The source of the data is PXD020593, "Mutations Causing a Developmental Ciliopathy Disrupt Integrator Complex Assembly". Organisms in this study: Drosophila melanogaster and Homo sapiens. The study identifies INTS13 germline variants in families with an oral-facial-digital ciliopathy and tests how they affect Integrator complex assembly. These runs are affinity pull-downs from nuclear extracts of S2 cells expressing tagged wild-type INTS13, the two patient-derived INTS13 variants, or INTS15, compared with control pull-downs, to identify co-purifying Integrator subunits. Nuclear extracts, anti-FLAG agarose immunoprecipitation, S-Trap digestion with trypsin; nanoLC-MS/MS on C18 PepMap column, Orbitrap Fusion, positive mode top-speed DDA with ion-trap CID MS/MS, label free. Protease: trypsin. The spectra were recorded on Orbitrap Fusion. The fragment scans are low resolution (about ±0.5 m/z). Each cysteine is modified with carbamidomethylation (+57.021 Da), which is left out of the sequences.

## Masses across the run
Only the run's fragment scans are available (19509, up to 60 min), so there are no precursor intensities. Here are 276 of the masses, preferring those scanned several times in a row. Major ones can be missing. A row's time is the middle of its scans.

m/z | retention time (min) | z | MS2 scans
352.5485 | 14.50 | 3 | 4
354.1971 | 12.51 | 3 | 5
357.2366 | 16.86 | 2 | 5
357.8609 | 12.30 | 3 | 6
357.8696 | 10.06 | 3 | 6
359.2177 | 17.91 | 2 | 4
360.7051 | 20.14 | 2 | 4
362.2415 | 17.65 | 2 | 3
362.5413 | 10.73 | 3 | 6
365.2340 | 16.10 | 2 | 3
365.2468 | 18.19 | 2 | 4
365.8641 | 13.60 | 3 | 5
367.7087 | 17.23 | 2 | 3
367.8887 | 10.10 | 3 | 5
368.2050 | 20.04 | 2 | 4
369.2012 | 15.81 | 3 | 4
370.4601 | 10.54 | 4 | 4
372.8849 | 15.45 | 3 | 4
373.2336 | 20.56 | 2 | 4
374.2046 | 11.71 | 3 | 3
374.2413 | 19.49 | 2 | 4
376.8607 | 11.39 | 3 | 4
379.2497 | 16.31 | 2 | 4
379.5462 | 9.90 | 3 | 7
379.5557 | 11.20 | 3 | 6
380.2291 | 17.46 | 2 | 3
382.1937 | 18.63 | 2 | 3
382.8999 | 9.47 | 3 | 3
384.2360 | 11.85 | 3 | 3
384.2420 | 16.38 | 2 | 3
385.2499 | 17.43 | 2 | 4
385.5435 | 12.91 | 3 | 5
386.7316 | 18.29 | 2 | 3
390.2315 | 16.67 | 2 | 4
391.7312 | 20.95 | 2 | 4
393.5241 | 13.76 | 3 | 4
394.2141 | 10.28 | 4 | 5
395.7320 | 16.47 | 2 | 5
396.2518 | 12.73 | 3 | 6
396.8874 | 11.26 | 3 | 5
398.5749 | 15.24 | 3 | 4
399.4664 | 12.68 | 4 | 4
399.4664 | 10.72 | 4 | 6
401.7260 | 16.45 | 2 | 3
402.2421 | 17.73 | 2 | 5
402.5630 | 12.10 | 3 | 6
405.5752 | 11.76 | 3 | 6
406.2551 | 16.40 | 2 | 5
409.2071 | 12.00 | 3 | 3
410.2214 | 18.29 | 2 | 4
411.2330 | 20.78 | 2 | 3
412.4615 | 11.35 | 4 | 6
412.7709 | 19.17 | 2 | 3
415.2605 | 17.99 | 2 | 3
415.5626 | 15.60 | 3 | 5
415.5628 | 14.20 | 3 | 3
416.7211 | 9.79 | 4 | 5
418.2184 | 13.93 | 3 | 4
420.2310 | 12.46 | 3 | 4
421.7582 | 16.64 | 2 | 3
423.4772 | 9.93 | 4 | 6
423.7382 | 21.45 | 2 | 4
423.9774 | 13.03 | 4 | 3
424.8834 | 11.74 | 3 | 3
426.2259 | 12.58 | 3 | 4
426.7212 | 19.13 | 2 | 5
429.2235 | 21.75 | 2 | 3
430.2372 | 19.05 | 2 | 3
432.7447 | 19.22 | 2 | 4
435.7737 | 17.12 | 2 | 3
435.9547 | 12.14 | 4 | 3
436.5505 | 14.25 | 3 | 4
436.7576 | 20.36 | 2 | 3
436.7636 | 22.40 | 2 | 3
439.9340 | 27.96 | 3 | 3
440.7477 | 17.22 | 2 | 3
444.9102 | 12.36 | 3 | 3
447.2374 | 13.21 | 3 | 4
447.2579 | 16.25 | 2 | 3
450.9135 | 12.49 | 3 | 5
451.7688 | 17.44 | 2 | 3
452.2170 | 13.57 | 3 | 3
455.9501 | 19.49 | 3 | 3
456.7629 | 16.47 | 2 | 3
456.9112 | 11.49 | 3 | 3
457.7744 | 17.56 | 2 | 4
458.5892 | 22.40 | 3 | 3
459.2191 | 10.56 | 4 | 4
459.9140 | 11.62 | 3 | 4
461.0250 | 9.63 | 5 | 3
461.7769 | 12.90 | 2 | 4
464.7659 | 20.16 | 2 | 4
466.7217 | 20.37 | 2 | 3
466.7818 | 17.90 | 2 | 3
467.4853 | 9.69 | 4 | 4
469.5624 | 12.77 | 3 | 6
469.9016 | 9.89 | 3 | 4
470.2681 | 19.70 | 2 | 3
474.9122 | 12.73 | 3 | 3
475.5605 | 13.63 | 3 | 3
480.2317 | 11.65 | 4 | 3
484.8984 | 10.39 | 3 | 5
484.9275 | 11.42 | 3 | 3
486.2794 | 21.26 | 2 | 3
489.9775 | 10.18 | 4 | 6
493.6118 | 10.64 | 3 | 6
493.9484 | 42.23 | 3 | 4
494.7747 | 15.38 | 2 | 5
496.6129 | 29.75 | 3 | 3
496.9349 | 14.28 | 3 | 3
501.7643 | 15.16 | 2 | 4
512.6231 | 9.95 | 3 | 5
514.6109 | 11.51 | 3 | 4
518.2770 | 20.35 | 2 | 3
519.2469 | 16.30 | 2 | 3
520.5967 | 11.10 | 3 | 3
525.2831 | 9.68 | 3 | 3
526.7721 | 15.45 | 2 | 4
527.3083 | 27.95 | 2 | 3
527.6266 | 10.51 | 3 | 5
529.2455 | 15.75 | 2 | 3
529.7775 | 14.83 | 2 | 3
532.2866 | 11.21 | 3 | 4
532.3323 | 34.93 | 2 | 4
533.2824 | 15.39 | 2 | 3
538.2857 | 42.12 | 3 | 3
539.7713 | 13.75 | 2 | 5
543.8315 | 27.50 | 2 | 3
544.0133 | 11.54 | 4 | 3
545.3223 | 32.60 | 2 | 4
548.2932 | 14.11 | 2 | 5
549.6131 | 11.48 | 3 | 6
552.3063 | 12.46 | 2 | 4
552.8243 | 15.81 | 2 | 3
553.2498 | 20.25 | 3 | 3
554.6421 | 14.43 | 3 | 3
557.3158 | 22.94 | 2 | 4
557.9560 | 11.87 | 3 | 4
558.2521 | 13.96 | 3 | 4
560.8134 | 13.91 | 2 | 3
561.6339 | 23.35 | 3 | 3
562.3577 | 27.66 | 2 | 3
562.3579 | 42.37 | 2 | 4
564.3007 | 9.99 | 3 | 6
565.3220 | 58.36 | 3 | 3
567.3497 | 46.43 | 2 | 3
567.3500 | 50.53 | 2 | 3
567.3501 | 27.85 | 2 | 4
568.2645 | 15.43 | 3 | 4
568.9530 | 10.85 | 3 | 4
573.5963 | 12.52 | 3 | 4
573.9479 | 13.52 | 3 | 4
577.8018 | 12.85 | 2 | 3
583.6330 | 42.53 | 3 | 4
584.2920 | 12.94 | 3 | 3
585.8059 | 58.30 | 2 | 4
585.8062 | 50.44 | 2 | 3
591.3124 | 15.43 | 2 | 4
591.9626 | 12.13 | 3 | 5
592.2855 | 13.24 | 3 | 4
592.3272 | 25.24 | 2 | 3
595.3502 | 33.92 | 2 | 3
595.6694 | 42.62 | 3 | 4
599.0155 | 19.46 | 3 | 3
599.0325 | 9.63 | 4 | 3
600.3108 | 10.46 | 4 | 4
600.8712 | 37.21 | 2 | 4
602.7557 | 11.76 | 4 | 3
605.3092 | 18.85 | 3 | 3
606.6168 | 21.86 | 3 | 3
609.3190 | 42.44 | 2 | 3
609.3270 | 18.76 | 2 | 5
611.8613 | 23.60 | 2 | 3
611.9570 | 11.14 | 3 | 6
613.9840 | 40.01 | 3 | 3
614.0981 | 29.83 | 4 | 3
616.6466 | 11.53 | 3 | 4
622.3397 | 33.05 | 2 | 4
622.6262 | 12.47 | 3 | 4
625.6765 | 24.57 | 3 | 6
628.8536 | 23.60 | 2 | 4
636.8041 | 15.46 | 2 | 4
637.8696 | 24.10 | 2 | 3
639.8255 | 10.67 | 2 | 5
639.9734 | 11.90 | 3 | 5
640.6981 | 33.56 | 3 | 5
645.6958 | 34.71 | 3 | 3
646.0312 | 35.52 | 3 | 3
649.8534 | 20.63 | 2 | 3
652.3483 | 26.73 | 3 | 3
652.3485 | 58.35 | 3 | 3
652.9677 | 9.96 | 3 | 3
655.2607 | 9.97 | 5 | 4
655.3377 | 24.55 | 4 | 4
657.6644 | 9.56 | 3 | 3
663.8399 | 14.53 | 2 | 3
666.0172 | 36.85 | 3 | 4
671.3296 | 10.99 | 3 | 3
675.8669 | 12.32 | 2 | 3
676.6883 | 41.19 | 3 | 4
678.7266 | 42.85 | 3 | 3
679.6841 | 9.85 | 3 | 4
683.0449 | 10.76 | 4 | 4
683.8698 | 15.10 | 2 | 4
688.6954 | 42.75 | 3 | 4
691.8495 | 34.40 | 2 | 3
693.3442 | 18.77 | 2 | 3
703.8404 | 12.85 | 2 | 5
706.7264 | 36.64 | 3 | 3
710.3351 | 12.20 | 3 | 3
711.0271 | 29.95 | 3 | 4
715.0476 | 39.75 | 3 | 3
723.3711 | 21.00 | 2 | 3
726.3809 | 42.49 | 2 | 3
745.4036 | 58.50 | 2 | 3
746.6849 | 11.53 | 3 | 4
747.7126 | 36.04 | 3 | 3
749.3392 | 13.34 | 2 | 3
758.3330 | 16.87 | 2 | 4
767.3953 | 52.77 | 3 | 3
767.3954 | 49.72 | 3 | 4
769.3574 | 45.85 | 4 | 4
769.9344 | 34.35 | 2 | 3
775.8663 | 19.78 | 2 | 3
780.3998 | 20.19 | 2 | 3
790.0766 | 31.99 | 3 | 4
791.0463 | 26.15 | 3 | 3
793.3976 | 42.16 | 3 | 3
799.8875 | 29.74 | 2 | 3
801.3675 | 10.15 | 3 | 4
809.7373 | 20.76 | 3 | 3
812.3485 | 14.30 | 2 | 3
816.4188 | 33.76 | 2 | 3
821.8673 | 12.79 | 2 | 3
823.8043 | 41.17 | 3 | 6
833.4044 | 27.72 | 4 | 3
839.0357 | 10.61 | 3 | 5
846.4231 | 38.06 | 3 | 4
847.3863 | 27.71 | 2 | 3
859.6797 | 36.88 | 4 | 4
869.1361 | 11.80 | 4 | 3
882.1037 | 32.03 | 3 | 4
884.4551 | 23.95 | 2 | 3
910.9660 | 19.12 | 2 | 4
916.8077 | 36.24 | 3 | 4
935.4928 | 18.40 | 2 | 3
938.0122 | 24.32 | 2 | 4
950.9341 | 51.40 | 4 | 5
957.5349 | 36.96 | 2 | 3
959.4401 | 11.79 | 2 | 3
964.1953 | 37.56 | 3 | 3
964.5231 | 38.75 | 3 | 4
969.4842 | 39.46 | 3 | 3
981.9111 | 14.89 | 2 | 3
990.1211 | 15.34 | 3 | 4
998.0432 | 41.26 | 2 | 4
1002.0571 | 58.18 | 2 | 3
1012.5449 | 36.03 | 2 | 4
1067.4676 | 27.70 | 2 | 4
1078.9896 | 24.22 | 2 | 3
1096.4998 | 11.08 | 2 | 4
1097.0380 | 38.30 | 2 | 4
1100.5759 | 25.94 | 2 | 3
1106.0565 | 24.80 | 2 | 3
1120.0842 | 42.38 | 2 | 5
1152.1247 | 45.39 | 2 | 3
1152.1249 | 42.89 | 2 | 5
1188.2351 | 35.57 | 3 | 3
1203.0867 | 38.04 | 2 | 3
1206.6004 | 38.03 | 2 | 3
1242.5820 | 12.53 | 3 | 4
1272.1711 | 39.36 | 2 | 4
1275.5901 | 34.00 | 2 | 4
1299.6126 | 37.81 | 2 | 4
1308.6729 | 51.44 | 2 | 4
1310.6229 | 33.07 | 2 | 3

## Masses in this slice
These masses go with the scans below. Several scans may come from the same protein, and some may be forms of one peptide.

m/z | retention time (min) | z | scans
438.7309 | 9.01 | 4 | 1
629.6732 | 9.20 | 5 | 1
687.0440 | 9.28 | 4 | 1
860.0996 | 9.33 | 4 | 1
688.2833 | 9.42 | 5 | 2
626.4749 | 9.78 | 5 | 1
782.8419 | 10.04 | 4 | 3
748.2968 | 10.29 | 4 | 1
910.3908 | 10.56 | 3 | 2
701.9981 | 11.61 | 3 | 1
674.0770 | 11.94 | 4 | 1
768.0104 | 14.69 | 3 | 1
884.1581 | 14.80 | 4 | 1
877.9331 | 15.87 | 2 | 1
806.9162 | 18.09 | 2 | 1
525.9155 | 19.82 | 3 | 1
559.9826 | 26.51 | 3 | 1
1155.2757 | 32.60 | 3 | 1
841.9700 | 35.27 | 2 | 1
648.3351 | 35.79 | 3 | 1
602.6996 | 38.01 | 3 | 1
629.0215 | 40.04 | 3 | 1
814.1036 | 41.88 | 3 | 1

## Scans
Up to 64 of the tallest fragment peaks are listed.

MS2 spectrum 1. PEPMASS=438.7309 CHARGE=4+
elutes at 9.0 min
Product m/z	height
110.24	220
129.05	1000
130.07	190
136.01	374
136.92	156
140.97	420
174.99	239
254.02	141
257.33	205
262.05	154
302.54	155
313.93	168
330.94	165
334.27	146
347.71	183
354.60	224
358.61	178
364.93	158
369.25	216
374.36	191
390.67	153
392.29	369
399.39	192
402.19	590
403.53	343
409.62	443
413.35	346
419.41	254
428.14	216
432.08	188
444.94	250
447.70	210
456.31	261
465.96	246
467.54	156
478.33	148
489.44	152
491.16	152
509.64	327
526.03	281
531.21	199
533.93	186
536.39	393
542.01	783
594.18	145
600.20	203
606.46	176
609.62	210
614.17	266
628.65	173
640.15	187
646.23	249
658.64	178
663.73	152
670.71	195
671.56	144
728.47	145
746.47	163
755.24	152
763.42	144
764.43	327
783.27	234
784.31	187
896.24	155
Interpreted peaks: 174.99 is y1+, 392.29 is y6++, 402.19 is y3+, 409.62 is y10+++, 509.64 is y13+++, 531.21 is y4+, 542.01 is y14+++, 614.17 is y10++, 646.23 is y5+, 728.47 is y12++, 783.27 is y6+
Sequences that fit:
1. KPANDSDKIHDEVKR [confident]

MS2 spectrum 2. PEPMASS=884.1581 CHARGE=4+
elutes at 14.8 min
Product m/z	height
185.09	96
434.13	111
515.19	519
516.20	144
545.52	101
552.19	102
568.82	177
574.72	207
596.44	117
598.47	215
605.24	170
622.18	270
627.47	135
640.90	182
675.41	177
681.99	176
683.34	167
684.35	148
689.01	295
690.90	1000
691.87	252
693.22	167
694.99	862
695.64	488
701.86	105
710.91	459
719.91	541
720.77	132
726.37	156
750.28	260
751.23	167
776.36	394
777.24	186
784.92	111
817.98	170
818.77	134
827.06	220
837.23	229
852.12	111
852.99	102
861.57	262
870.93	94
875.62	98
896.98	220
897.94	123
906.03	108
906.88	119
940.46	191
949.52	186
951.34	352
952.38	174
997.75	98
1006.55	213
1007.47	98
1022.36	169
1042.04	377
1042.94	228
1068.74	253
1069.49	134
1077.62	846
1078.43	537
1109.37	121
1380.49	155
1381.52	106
Interpreted peaks: 434.13 is y4+, 515.19 is b4+, 516.20 is b4+ 13C, 605.24 is y6-NH3+ or b12++, 622.18 is y6+, 640.90 is b13++, 690.90 is y15++, 693.22 is y7+, 694.99 is b22+++, 719.91 is b15++, 726.37 is y16++, 750.28 is y8+, 776.36 is b16++, 827.06 is b17++, 837.23 is y9+, 896.98 is b19-H2O++, 906.03 is b19++, 940.46 is b20-H2O++, 949.52 is b20++, 951.34 is y10+, 952.38 is y10+ 13C, 1006.55 is b21++, 1022.36 is y11+, 1042.04 is b22++, 1077.62 is b23++, 1109.37 is y12+, 1380.49 is y15+, 1381.52 is y15+ 13C
Sequences that fit:
1. ENRDPGHSGTSAASAITSASNAAPSSSANSGASTSATR [confident]

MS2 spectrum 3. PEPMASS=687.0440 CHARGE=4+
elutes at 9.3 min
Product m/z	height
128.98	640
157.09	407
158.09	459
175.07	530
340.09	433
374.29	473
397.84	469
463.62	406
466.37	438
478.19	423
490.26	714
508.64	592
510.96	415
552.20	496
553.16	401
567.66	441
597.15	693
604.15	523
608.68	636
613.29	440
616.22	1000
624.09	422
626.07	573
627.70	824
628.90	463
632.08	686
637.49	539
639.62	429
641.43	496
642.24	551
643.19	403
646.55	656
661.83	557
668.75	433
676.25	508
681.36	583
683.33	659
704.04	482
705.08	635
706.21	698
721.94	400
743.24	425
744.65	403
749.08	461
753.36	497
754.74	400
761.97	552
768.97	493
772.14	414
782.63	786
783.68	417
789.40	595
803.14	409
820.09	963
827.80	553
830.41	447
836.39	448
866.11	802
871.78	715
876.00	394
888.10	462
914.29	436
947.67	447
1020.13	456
Interpreted peaks: 175.07 is y1+, 490.26 is y4+, 604.15 is y5+, 661.83 is b12++, 668.75 is y12++, 705.08 is y6+ or b13++, 820.09 is b15++
Sequences that fit:
1. NASNQM(ox)HVHDTASNDSNSNTNSIDR [confident]

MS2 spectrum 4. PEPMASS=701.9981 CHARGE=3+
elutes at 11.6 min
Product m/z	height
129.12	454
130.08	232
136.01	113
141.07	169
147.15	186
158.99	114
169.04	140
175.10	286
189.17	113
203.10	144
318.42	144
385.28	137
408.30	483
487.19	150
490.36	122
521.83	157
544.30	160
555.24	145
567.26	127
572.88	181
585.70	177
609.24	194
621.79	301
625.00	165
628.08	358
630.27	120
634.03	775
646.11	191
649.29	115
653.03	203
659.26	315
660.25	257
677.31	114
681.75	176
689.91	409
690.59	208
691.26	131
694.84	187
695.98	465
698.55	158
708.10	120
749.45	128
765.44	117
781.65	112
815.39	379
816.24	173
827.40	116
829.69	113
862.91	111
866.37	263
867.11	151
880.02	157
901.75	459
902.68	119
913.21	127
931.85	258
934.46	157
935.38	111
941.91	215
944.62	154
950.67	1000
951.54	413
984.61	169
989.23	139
Interpreted peaks: 129.12 is y1-H2O+, 147.15 is y1+, 189.17 is a2+, 408.30 is y8++, 487.19 is y10++, 630.27 is y13++ or y18+++, 659.26 is y19+++, 695.98 is p-H2O+++, 708.10 is y14++, 765.44 is y15++, 815.39 is y8+, 816.24 is y8+ 13C, 944.62 is y18++
Sequences that fit:
1. ESNDEDRAVDGTPTKGDGLK [confident]

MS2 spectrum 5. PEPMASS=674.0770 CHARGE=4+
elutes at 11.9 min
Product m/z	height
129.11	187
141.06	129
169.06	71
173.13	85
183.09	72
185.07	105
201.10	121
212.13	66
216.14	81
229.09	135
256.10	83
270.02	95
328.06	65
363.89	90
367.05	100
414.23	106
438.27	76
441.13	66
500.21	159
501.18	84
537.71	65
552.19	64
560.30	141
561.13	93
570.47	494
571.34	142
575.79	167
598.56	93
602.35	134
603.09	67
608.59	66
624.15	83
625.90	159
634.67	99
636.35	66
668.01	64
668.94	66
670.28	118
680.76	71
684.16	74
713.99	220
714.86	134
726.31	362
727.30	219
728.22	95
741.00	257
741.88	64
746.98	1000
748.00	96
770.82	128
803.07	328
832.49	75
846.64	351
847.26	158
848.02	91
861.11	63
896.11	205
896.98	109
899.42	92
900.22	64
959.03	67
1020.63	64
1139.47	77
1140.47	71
Interpreted peaks: 173.13 is a2+, 183.09 is b2-H2O+, 201.10 is b2+, 270.02 is b3-H2O+, 363.89 is y6++, 367.05 is b4-H2O+, 438.27 is b5-H2O+, 500.21 is y4+, 570.47 is b11++ or y10++, 634.67 is b12++ or y11++, 636.35 is b7-H2O+, 668.94 is b13-H2O++, 670.28 is y12++, 680.76 is y18+++, 713.99 is y13++, 726.31 is y6+, 727.30 is y6+ 13C, 746.98 is y20+++, 803.07 is y22+++, 899.42 is y16++, 1020.63 is y18++
Sequences that fit:
1. EASPAPTNKNEQSAEPTSKPEPMPR [probable]

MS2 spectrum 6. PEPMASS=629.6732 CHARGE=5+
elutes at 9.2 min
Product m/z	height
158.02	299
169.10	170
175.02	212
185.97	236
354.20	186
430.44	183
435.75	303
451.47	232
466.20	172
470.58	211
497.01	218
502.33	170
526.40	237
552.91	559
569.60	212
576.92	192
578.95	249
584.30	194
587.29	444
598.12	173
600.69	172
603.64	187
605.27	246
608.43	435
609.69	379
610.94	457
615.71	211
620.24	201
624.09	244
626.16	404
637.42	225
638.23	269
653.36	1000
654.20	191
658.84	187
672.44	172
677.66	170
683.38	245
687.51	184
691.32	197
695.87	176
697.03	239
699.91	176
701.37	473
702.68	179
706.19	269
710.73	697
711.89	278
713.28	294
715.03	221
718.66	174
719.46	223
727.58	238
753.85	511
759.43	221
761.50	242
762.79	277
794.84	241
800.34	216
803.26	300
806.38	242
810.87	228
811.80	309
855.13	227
Interpreted peaks: 158.02 is a2+ or y1-NH3+, 169.10 is b2-NH3+, 175.02 is y1+, 185.97 is b2+, 552.91 is y9++, 608.43 is y16+++, 653.36 is y11++, 811.80 is y14++
Sequences that fit:
1. NASNQM(ox)HVHDTASNDSNSNTNSIDRENR [probable]

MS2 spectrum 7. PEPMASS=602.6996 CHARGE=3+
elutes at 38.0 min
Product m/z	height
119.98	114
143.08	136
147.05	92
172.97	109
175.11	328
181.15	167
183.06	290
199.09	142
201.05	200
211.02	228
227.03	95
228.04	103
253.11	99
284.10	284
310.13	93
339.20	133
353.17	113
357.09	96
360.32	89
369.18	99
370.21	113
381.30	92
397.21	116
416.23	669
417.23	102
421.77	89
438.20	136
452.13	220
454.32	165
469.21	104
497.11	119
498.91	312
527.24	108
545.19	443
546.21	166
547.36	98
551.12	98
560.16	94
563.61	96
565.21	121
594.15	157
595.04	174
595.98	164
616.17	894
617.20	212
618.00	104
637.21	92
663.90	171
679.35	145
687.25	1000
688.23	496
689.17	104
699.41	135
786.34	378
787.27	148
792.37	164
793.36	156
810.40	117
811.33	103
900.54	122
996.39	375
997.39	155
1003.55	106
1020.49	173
Interpreted peaks: 143.08 is a2+, 175.11 is y1+, 284.10 is b3+, 397.21 is b4+, 416.23 is y4+, 417.23 is y4+ 13C, 454.32 is b10++, 498.91 is y10++, 527.24 is y5-H2O+, 545.19 is y5+, 546.21 is y5+ 13C, 565.21 is b6-H2O+, 616.17 is y6+, 617.20 is y6+ 13C, 687.25 is y7+, 688.23 is y7+ 13C, 786.34 is y8+, 787.27 is y8+ 13C, 810.40 is b9+, 996.39 is y10+, 997.39 is y10+ 13C, 1020.49 is b11+
Sequences that fit:
1. LGLLSVVGAPLVAAEGALR [confident]

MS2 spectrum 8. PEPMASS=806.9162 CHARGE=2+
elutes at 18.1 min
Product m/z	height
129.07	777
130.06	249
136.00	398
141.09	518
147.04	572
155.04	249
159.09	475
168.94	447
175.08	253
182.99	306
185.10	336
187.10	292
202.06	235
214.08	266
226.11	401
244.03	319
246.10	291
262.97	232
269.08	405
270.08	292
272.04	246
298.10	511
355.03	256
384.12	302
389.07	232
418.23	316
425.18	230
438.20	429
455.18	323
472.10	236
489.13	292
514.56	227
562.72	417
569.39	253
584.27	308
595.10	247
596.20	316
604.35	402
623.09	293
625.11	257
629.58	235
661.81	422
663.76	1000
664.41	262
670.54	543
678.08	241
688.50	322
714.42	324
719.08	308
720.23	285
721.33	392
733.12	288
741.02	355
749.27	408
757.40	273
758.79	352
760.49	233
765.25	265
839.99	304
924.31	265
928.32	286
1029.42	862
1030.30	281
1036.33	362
Interpreted peaks: 129.07 is y1-H2O+, 141.09 is b2-H2O+, 147.04 is y1+, 159.09 is b2+, 246.10 is y2+, 269.08 is b3-H2O+, 384.12 is b4+, 438.20 is b5-NH3+, 455.18 is b5+, 584.27 is b6+, 663.76 is y13++, 714.42 is y6+, 1029.42 is y10+, 1030.30 is y10+ 13C
Sequences that fit:
1. GTQPAEGGSNILQNVK [probable]

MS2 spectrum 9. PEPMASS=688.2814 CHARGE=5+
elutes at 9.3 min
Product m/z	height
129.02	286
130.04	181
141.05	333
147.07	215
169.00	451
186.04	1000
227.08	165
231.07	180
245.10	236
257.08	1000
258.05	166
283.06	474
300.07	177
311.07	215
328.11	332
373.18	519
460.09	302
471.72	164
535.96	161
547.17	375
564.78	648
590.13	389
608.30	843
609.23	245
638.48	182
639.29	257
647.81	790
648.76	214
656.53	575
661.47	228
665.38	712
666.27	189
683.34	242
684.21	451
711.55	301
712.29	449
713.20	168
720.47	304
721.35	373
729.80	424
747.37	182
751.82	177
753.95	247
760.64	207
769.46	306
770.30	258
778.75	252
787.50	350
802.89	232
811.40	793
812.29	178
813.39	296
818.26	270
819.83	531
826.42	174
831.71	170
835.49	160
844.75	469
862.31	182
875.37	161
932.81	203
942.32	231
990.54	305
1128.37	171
Interpreted peaks: 129.02 is y1-H2O+ or b3++, 147.07 is y1+, 169.00 is b2-NH3+, 186.04 is b2+, 257.08 is b3+, 311.07 is b4-NH3+, 328.11 is b4+, 373.18 is y3+, 460.09 is y4+, 471.72 is y8++, 547.17 is y5+, 564.78 is y10++, 608.30 is y11++, 665.38 is y12++, 684.21 is y6+, 721.35 is y19+++, 729.80 is y13++, 753.95 is b14++, 787.50 is y14++, 811.40 is b15++, 813.39 is y7+, 844.75 is y15++, 875.37 is b16++, 932.81 is b17++, 942.32 is y8+, 990.54 is b18++, 1128.37 is y10+
Sequences that fit:
1. ANAAPVEKHEDNDDDQDDENSGEEEHSSPEK [confident]

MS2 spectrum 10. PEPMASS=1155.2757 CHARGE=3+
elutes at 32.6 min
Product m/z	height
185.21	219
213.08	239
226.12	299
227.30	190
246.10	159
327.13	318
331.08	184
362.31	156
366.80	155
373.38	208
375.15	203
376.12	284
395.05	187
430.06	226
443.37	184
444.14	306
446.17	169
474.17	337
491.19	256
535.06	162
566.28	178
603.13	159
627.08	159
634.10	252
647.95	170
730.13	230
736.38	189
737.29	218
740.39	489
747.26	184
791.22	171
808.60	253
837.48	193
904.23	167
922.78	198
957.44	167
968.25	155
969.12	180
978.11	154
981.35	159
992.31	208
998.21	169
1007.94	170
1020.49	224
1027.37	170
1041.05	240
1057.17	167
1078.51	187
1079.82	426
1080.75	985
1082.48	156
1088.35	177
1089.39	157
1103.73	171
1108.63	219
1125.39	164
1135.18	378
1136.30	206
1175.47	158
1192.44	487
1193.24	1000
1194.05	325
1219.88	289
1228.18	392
Interpreted peaks: 213.08 is b2+, 327.13 is b3+, 376.12 is y3+, 446.17 is a4+, 474.17 is b4+, 603.13 is y5+, 634.10 is b5+, 740.39 is y6+, 747.26 is b6+, 1079.82 is y19++, 1082.48 is y9+, 1192.44 is y21++, 1228.18 is y22++
Sequences that fit:
1. VLNFCIYVAPQPQQLVILNGNQTLHQVNDK [probable]

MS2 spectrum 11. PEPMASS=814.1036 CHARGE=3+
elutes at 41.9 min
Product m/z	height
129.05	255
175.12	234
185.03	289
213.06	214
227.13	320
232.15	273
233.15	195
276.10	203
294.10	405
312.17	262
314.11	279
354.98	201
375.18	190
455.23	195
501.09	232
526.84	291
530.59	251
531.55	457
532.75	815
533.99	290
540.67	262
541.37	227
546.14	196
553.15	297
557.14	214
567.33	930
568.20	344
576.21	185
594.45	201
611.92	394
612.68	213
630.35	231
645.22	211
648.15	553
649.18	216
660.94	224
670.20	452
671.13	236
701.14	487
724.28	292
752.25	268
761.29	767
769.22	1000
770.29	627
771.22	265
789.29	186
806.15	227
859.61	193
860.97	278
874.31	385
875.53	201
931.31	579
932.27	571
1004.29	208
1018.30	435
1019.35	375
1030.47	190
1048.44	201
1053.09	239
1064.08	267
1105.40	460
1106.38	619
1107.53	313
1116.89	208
Interpreted peaks: 175.12 is y1+, 185.03 is a2+, 213.06 is b2+, 232.15 is y2+, 553.15 is y11++, 557.14 is b6+, 567.33 is b12-H2O++, 576.21 is b12++, 611.92 is b13++, 645.22 is y13++, 648.15 is y6+, 649.18 is y6+ 13C, 670.20 is b7+, 671.13 is b7+ 13C, 761.29 is y7+, 769.22 is b8+, 770.29 is b8+ 13C, 874.31 is y8+, 931.31 is y9+, 1018.30 is y10+, 1105.40 is y11+
Sequences that fit:
1. DPSTGVIVPLTAAISSGLIDATEGR [confident]

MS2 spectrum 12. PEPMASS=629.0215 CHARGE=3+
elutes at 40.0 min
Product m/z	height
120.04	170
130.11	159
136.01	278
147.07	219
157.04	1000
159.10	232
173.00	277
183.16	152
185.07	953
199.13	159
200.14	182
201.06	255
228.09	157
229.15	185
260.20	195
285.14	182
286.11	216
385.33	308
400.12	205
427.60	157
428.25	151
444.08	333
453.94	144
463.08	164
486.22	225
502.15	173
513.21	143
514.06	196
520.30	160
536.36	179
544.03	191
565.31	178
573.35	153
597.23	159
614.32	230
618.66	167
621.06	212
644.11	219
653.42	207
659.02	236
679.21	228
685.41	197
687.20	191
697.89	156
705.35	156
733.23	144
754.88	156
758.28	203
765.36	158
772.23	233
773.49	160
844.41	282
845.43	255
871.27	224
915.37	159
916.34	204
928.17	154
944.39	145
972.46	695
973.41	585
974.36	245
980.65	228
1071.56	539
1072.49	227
Interpreted peaks: 147.07 is y1+, 173.00 is a2+, 201.06 is b2+, 260.20 is y2+, 286.11 is a3+, 544.03 is y5+, 621.06 is y12++, 644.11 is b6+, 659.02 is y6+, 772.23 is y7+, 871.27 is y8+, 928.17 is y9+
Sequences that fit:
1. LSIMQAIEAGVLDGNLLK [confident]

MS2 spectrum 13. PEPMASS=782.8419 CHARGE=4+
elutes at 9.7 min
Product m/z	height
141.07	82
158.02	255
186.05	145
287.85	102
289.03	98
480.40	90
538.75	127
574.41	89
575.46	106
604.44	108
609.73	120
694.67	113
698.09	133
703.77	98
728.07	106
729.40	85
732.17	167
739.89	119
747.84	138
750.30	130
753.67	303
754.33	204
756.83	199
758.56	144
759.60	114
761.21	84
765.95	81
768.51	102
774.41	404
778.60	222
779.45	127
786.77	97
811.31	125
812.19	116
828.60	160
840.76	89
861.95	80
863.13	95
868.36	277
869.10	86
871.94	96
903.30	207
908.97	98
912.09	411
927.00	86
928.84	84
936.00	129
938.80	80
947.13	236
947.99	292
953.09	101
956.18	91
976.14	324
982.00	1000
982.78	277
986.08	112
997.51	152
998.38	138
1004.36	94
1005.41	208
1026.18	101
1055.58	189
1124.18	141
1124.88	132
Interpreted peaks: 158.02 is a2+ or y1-NH3+, 186.05 is b2+, 287.85 is y4++, 574.41 is y4+, 754.33 is b14++, 778.60 is p-H2O++++, 811.31 is y14++, 828.60 is y22+++, 868.36 is y15++, 912.09 is y16++, 956.18 is b18++, 982.00 is y26+++, 1055.58 is y19++, 1124.18 is y20++
Sequences that fit:
1. NASNQMHVHDTASNDSNSNTNSIDRENR [confident]

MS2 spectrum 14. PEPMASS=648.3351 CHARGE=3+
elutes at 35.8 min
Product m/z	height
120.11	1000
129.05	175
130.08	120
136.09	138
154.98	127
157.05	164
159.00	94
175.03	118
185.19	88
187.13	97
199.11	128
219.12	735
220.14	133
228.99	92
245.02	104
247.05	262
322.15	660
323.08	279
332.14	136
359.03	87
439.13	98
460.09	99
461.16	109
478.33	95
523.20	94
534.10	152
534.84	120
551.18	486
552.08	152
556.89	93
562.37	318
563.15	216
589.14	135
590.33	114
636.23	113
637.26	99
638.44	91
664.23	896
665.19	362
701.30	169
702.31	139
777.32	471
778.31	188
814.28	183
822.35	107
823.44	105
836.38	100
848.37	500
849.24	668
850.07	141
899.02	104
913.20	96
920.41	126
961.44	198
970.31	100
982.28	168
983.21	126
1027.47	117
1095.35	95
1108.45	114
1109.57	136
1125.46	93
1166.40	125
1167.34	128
Interpreted peaks: 120.11 is immonium F, 157.05 is y1-H2O+, 175.03 is y1+, 219.12 is a2+ or y3++, 247.05 is b2+, 322.15 is y2+, 534.10 is y4-NH3+, 551.18 is y4+, 552.08 is y4+ 13C, 664.23 is y5+, 665.19 is y5+ 13C, 777.32 is y6+, 778.31 is y6+ 13C, 848.37 is y7+, 849.24 is y14++, 961.44 is y8+, 982.28 is b8+, 983.21 is b8+ 13C, 1095.35 is b9+, 1108.45 is y9+, 1166.40 is b10+
Sequences that fit:
1. FVDESKEFLAILNDFR [confident]

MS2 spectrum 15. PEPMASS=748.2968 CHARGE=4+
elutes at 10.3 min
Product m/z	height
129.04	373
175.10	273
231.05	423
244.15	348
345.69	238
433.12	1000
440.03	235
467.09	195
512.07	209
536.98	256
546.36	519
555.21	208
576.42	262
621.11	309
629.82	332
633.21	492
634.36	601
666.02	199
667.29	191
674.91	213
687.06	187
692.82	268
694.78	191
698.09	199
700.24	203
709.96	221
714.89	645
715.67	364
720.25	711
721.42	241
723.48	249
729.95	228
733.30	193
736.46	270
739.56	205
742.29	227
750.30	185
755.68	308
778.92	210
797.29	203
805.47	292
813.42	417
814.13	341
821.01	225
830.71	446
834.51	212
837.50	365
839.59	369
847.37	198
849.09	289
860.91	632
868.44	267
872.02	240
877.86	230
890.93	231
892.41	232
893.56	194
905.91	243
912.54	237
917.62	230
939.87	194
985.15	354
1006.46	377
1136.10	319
Interpreted peaks: 175.10 is y1+, 433.12 is y3+, 546.36 is y4+, 633.21 is y5+, 634.36 is b11++, 720.25 is y6+, 721.42 is y6+ 13C, 755.68 is b13++, 813.42 is b14++, 834.51 is y7+, 877.86 is b15++, 892.41 is b8-NH3+, 1006.46 is y9+, 1136.10 is b20++
Sequences that fit:
1. KHQPSDSENEDDQDEDDDGNSSIEER [confident]

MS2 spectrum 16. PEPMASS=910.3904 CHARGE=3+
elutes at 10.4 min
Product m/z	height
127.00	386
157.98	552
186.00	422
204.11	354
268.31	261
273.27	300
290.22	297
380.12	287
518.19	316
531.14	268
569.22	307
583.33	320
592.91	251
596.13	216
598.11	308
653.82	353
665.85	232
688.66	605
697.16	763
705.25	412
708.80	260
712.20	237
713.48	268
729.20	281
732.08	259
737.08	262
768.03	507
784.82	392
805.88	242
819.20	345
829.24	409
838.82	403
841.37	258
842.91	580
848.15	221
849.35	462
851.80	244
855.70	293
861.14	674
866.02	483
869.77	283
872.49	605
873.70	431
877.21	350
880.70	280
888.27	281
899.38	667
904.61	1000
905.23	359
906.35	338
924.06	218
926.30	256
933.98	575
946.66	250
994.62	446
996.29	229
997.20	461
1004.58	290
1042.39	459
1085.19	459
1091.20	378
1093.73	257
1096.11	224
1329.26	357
Interpreted peaks: 157.98 is a2+, 186.00 is b2+, 273.27 is b3+, 290.22 is y2+, 653.82 is b12++, 697.16 is b13++, 705.25 is y6+, 712.20 is y13++, 819.20 is y7+, 855.70 is b16++ or y16++, 872.49 is y24+++, 904.61 is p-H2O+++, 1042.39 is y19++
Sequences that fit:
1. NASNQMHVHDTASNDSNSNTNSIDR [probable]

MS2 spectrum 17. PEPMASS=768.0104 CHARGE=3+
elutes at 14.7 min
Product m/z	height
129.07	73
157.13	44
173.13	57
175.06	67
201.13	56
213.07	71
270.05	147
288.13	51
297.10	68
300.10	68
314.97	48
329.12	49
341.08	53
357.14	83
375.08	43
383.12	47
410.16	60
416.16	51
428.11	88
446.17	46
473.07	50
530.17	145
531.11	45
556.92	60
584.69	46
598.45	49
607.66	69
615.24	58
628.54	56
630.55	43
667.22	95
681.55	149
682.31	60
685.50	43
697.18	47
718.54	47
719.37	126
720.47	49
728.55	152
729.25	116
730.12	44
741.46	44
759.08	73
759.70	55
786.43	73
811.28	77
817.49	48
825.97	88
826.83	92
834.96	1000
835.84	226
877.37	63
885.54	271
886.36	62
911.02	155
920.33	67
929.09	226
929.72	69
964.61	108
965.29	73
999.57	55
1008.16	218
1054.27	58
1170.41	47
Interpreted peaks: 270.05 is b3-H2O+, 288.13 is b3+, 357.14 is b4-H2O+, 375.08 is b4+, 416.16 is y4+, 428.11 is b5-H2O+, 446.17 is b5+, 473.07 is y5+, 530.17 is y6+, 531.11 is y6+ 13C, 667.22 is y7+, 681.55 is b14++, 685.50 is y14++, 728.55 is y15++, 786.43 is y16++, 811.28 is y9+, 825.97 is y17-H2O++, 834.96 is y17++, 885.54 is y18++, 929.09 is y19++, 964.61 is y20++, 1008.16 is y21++, 1054.27 is y11+
Sequences that fit:
1. SSLSASTPDSLSDNEGSHGGPSGR [confident]

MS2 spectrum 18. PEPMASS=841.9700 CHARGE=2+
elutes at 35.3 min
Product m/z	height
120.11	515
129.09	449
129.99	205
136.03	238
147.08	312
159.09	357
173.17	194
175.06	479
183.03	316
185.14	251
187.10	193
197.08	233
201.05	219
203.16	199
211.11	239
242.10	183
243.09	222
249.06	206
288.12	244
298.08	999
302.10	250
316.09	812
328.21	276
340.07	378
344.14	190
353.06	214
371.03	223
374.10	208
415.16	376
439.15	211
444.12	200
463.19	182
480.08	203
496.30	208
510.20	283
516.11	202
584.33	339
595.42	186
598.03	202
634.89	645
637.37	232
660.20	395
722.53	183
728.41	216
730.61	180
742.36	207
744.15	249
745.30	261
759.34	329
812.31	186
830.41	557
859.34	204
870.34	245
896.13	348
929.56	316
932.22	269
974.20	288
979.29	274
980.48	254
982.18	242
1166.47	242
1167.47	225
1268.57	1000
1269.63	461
Interpreted peaks: 175.06 is y1+ or a2+, 288.12 is a3+, 298.08 is b3-H2O+, 316.09 is b3+, 415.16 is b4+, 444.12 is y4+, 634.89 is y12++, 660.20 is y6+, 742.36 is y7-NH3+, 759.34 is y7+, 830.41 is y8+, 929.56 is y9+, 1268.57 is y12+, 1269.63 is y12+ 13C
Sequences that fit:
1. DSLVPLEVAVSEGLVR [confident]

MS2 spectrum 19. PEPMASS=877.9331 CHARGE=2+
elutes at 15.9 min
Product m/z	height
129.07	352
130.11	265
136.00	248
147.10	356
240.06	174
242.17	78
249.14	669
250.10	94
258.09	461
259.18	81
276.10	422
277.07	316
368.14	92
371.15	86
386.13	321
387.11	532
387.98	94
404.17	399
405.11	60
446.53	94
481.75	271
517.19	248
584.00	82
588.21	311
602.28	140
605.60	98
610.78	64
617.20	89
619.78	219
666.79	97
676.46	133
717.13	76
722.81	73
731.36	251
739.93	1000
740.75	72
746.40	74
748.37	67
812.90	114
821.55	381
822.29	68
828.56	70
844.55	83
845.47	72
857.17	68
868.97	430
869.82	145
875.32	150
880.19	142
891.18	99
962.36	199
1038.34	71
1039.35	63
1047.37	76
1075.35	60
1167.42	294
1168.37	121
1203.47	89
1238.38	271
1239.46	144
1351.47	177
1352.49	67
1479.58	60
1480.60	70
Interpreted peaks: 129.07 is y1-H2O+, 136.00 is immonium Y, 147.10 is y1+, 249.14 is a2+, 258.09 is y2-H2O+, 276.10 is y2+, 386.13 is y3-H2O+, 387.11 is y3-NH3+, 387.98 is y3-NH3+ 13C, 404.17 is y3+, 405.11 is y3+ 13C, 517.19 is y4+, 588.21 is y5+, 617.20 is b5+, 619.78 is b10++, 676.46 is b11++, 717.13 is y6+, 739.93 is y12++, 746.40 is b6+, 821.55 is y13++, 857.17 is b7-H2O+, 868.97 is p-H2O++, 875.32 is b7+, 1038.34 is b8+, 1167.42 is b9+, 1168.37 is b9+ 13C, 1238.38 is b10+, 1239.46 is b10+ 13C, 1351.47 is b11+, 1352.49 is b11+ 13C, 1479.58 is b12+, 1480.60 is b12+ 13C
Sequences that fit:
1. IYPSREEYEAIQEK [confident]

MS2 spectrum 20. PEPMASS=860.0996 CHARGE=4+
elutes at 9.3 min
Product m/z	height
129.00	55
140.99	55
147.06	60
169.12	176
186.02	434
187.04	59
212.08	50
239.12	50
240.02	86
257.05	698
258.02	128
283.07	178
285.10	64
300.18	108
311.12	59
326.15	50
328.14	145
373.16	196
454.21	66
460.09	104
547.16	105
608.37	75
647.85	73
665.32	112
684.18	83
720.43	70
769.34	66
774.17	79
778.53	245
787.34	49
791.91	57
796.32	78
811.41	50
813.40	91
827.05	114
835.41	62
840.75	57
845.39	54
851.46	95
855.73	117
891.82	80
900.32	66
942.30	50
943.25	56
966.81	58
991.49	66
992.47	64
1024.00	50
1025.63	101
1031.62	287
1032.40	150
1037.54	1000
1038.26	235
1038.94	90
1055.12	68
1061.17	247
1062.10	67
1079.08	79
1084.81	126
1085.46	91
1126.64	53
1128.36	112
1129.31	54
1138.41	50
Same neutral mass as scan 9, at another charge and at about the same time. Shared peaks include that scan's y5+, y6+, y7+, y8+, y10+, y11++, y12++ and y14++.
Interpreted peaks: 147.06 is y1+, 186.02 is b2+, 239.12 is b3-H2O+, 240.02 is b3-NH3+, 257.05 is b3+, 300.18 is a4+, 311.12 is b4-NH3+, 328.14 is b4+, 373.16 is y3+, 460.09 is y4+, 547.16 is y5+, 608.37 is y11++, 665.32 is y12++, 684.18 is y6+, 787.34 is y14++, 796.32 is y7-NH3+, 811.41 is b15++, 813.40 is y7+, 855.73 is p-H2O++++, 942.30 is y8+, 1024.00 is y18++, 1037.54 is y27+++, 1061.17 is y28+++, 1084.81 is y29+++, 1128.36 is y10+, 1138.41 is y20++
Sequences that fit:
1. ANAAPVEKHEDNDDDQDDENSGEEEHSSPEK [confident]

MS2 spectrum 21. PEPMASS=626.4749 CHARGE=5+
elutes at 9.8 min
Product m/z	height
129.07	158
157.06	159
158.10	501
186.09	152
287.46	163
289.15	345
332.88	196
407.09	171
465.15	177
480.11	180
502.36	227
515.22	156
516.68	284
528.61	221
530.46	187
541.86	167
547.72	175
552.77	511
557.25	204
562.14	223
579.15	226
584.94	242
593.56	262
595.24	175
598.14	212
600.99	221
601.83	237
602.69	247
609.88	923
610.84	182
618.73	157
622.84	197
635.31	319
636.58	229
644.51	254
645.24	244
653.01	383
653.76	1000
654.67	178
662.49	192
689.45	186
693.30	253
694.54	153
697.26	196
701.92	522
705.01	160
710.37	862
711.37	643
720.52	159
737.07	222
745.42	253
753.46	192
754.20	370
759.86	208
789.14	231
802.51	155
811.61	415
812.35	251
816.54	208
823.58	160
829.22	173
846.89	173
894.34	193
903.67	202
Against scan 6, this peptide measures about 15.99 Da lighter. The peaks in common include scan 6's b2+, y9++ and y14++.
Interpreted peaks: 157.06 is y1-H2O+, 158.10 is a2+, 186.09 is b2+, 289.15 is y2+, 515.22 is b5+, 552.77 is y9++, 557.25 is y4-NH3+, 609.88 is y10++, 653.76 is b12++ or y11++, 689.45 is y5+, 697.26 is b13++, 710.37 is y12++, 754.20 is b14++ or y13++, 802.51 is y6+, 811.61 is y14++
Sequences that fit:
1. NASNQMHVHDTASNDSNSNTNSIDRENR [confident]

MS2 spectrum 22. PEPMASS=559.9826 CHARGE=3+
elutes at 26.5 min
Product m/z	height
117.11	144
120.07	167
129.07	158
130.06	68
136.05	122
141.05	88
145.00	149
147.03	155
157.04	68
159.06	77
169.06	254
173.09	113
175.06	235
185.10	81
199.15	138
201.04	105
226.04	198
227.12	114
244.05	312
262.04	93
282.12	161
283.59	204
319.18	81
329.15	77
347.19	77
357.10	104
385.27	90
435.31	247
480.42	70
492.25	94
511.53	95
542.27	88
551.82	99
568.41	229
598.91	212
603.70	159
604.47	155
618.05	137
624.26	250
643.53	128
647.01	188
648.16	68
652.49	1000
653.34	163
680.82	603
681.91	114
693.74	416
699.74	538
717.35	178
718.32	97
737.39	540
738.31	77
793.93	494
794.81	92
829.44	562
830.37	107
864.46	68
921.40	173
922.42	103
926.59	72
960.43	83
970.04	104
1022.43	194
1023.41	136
Interpreted peaks: 120.07 is immonium F, 147.03 is a2+, 175.06 is y1+ or b2+, 244.05 is b3-H2O+, 262.04 is b3+, 347.19 is a4+, 357.10 is b4-H2O+, 385.27 is y3+, 435.31 is y12+++, 568.41 is y10++, 603.70 is y11++, 652.49 is y12++, 717.35 is y6+, 718.32 is y6+ 13C, 864.46 is y7+, 921.40 is y8+, 922.42 is y8+ 13C, 1022.43 is y9+, 1023.41 is y9+ 13C
Sequences that fit:
1. SSSIPALTGFGFKPIR [confident]

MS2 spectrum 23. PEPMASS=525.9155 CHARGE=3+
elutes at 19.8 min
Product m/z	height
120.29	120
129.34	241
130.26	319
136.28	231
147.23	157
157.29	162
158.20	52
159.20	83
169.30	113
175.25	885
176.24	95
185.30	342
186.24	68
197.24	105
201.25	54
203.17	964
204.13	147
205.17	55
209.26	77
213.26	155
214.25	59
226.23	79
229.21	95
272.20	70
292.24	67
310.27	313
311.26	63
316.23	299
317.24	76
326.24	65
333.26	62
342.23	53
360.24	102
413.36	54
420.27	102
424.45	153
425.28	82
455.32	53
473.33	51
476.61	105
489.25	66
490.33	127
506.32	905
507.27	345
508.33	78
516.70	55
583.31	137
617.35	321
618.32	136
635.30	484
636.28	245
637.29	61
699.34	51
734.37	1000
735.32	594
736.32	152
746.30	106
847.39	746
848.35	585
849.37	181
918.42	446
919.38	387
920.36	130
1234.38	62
Interpreted peaks: 136.28 is immonium Y, 147.23 is y1+, 159.20 is immonium W, 197.24 is b2-NH3+, 292.24 is y4++, 316.23 is y2-NH3+, 333.26 is y2+, 342.23 is b3+, 420.27 is y3+, 583.31 is y4+, 699.34 is b6+, 746.30 is y5+, 1234.38 is y9+
Sequences that fit:
1. VNKPMEMYYSWK [probable]

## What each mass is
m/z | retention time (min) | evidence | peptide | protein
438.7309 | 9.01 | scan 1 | KPANDSDKIHDEVKR | shot
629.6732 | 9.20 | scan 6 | NASNQM(ox)HVHDTASNDSNSNTNSIDRENR | Sce
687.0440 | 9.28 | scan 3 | NASNQM(ox)HVHDTASNDSNSNTNSIDR | Sce
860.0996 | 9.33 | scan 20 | ANAAPVEKHEDNDDDQDDENSGEEEHSSPEK | D1
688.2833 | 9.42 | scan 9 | ANAAPVEKHEDNDDDQDDENSGEEEHSSPEK | D1
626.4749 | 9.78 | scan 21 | NASNQMHVHDTASNDSNSNTNSIDRENR | Sce
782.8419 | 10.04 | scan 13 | NASNQMHVHDTASNDSNSNTNSIDRENR | Sce
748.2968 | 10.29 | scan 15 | KHQPSDSENEDDQDEDDDGNSSIEER | D1
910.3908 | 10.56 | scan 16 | NASNQMHVHDTASNDSNSNTNSIDR | Sce
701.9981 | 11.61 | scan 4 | ESNDEDRAVDGTPTKGDGLK | D1
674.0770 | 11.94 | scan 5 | EASPAPTNKNEQSAEPTSKPEPMPR | shot
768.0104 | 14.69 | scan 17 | SSLSASTPDSLSDNEGSHGGPSGR | shot
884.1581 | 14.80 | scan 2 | ENRDPGHSGTSAASAITSASNAAPSSSANSGASTSATR | Sce
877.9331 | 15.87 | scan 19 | IYPSREEYEAIQEK | Sce
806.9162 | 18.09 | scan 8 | GTQPAEGGSNILQNVK | shot
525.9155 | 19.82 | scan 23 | VNKPMEMYYSWK | Sce
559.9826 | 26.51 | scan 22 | SSSIPALTGFGFKPIR | shot
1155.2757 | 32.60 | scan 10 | VLNFCIYVAPQPQQLVILNGNQTLHQVNDK | Sce
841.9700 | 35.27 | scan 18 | DSLVPLEVAVSEGLVR | shot
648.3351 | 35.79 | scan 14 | FVDESKEFLAILNDFR | shot
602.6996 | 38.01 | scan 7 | LGLLSVVGAPLVAAEGALR | shot
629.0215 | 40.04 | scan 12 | LSIMQAIEAGVLDGNLLK | shot
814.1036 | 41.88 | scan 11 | DPSTGVIVPLTAAISSGLIDATEGR | shot

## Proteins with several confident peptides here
- Scans 1, 5, 7, 8, 11, 12, 14, 17, 18 and 22: 10 peptides of Short stop, isoform H (shot, A1Z9J3, Drosophila melanogaster). These scans cover residues 1785-1802, 1898-1913, 2380-2398, 3157-3181, 3439-3454, 4886-4910, 5123-5138, 8444-8458, 8601-8624 and 8744-8759 of its 8805 residues.
- Scans 2, 3, 6, 10, 13, 16, 19, 21 and 23: 6 peptides of E3 ubiquitin-protein ligase RING1 (Sce, Q9VB08, Drosophila melanogaster). These scans cover residues 108-121, 190-252, 389-418 and 422-433 of its 435 residues.
- Scans 4, 9, 15 and 20: 3 peptides of Chromosomal protein D1 (D1, P22058, Drosophila melanogaster). These scans cover residues 129-154, 226-256 and 310-329 of its 355 residues.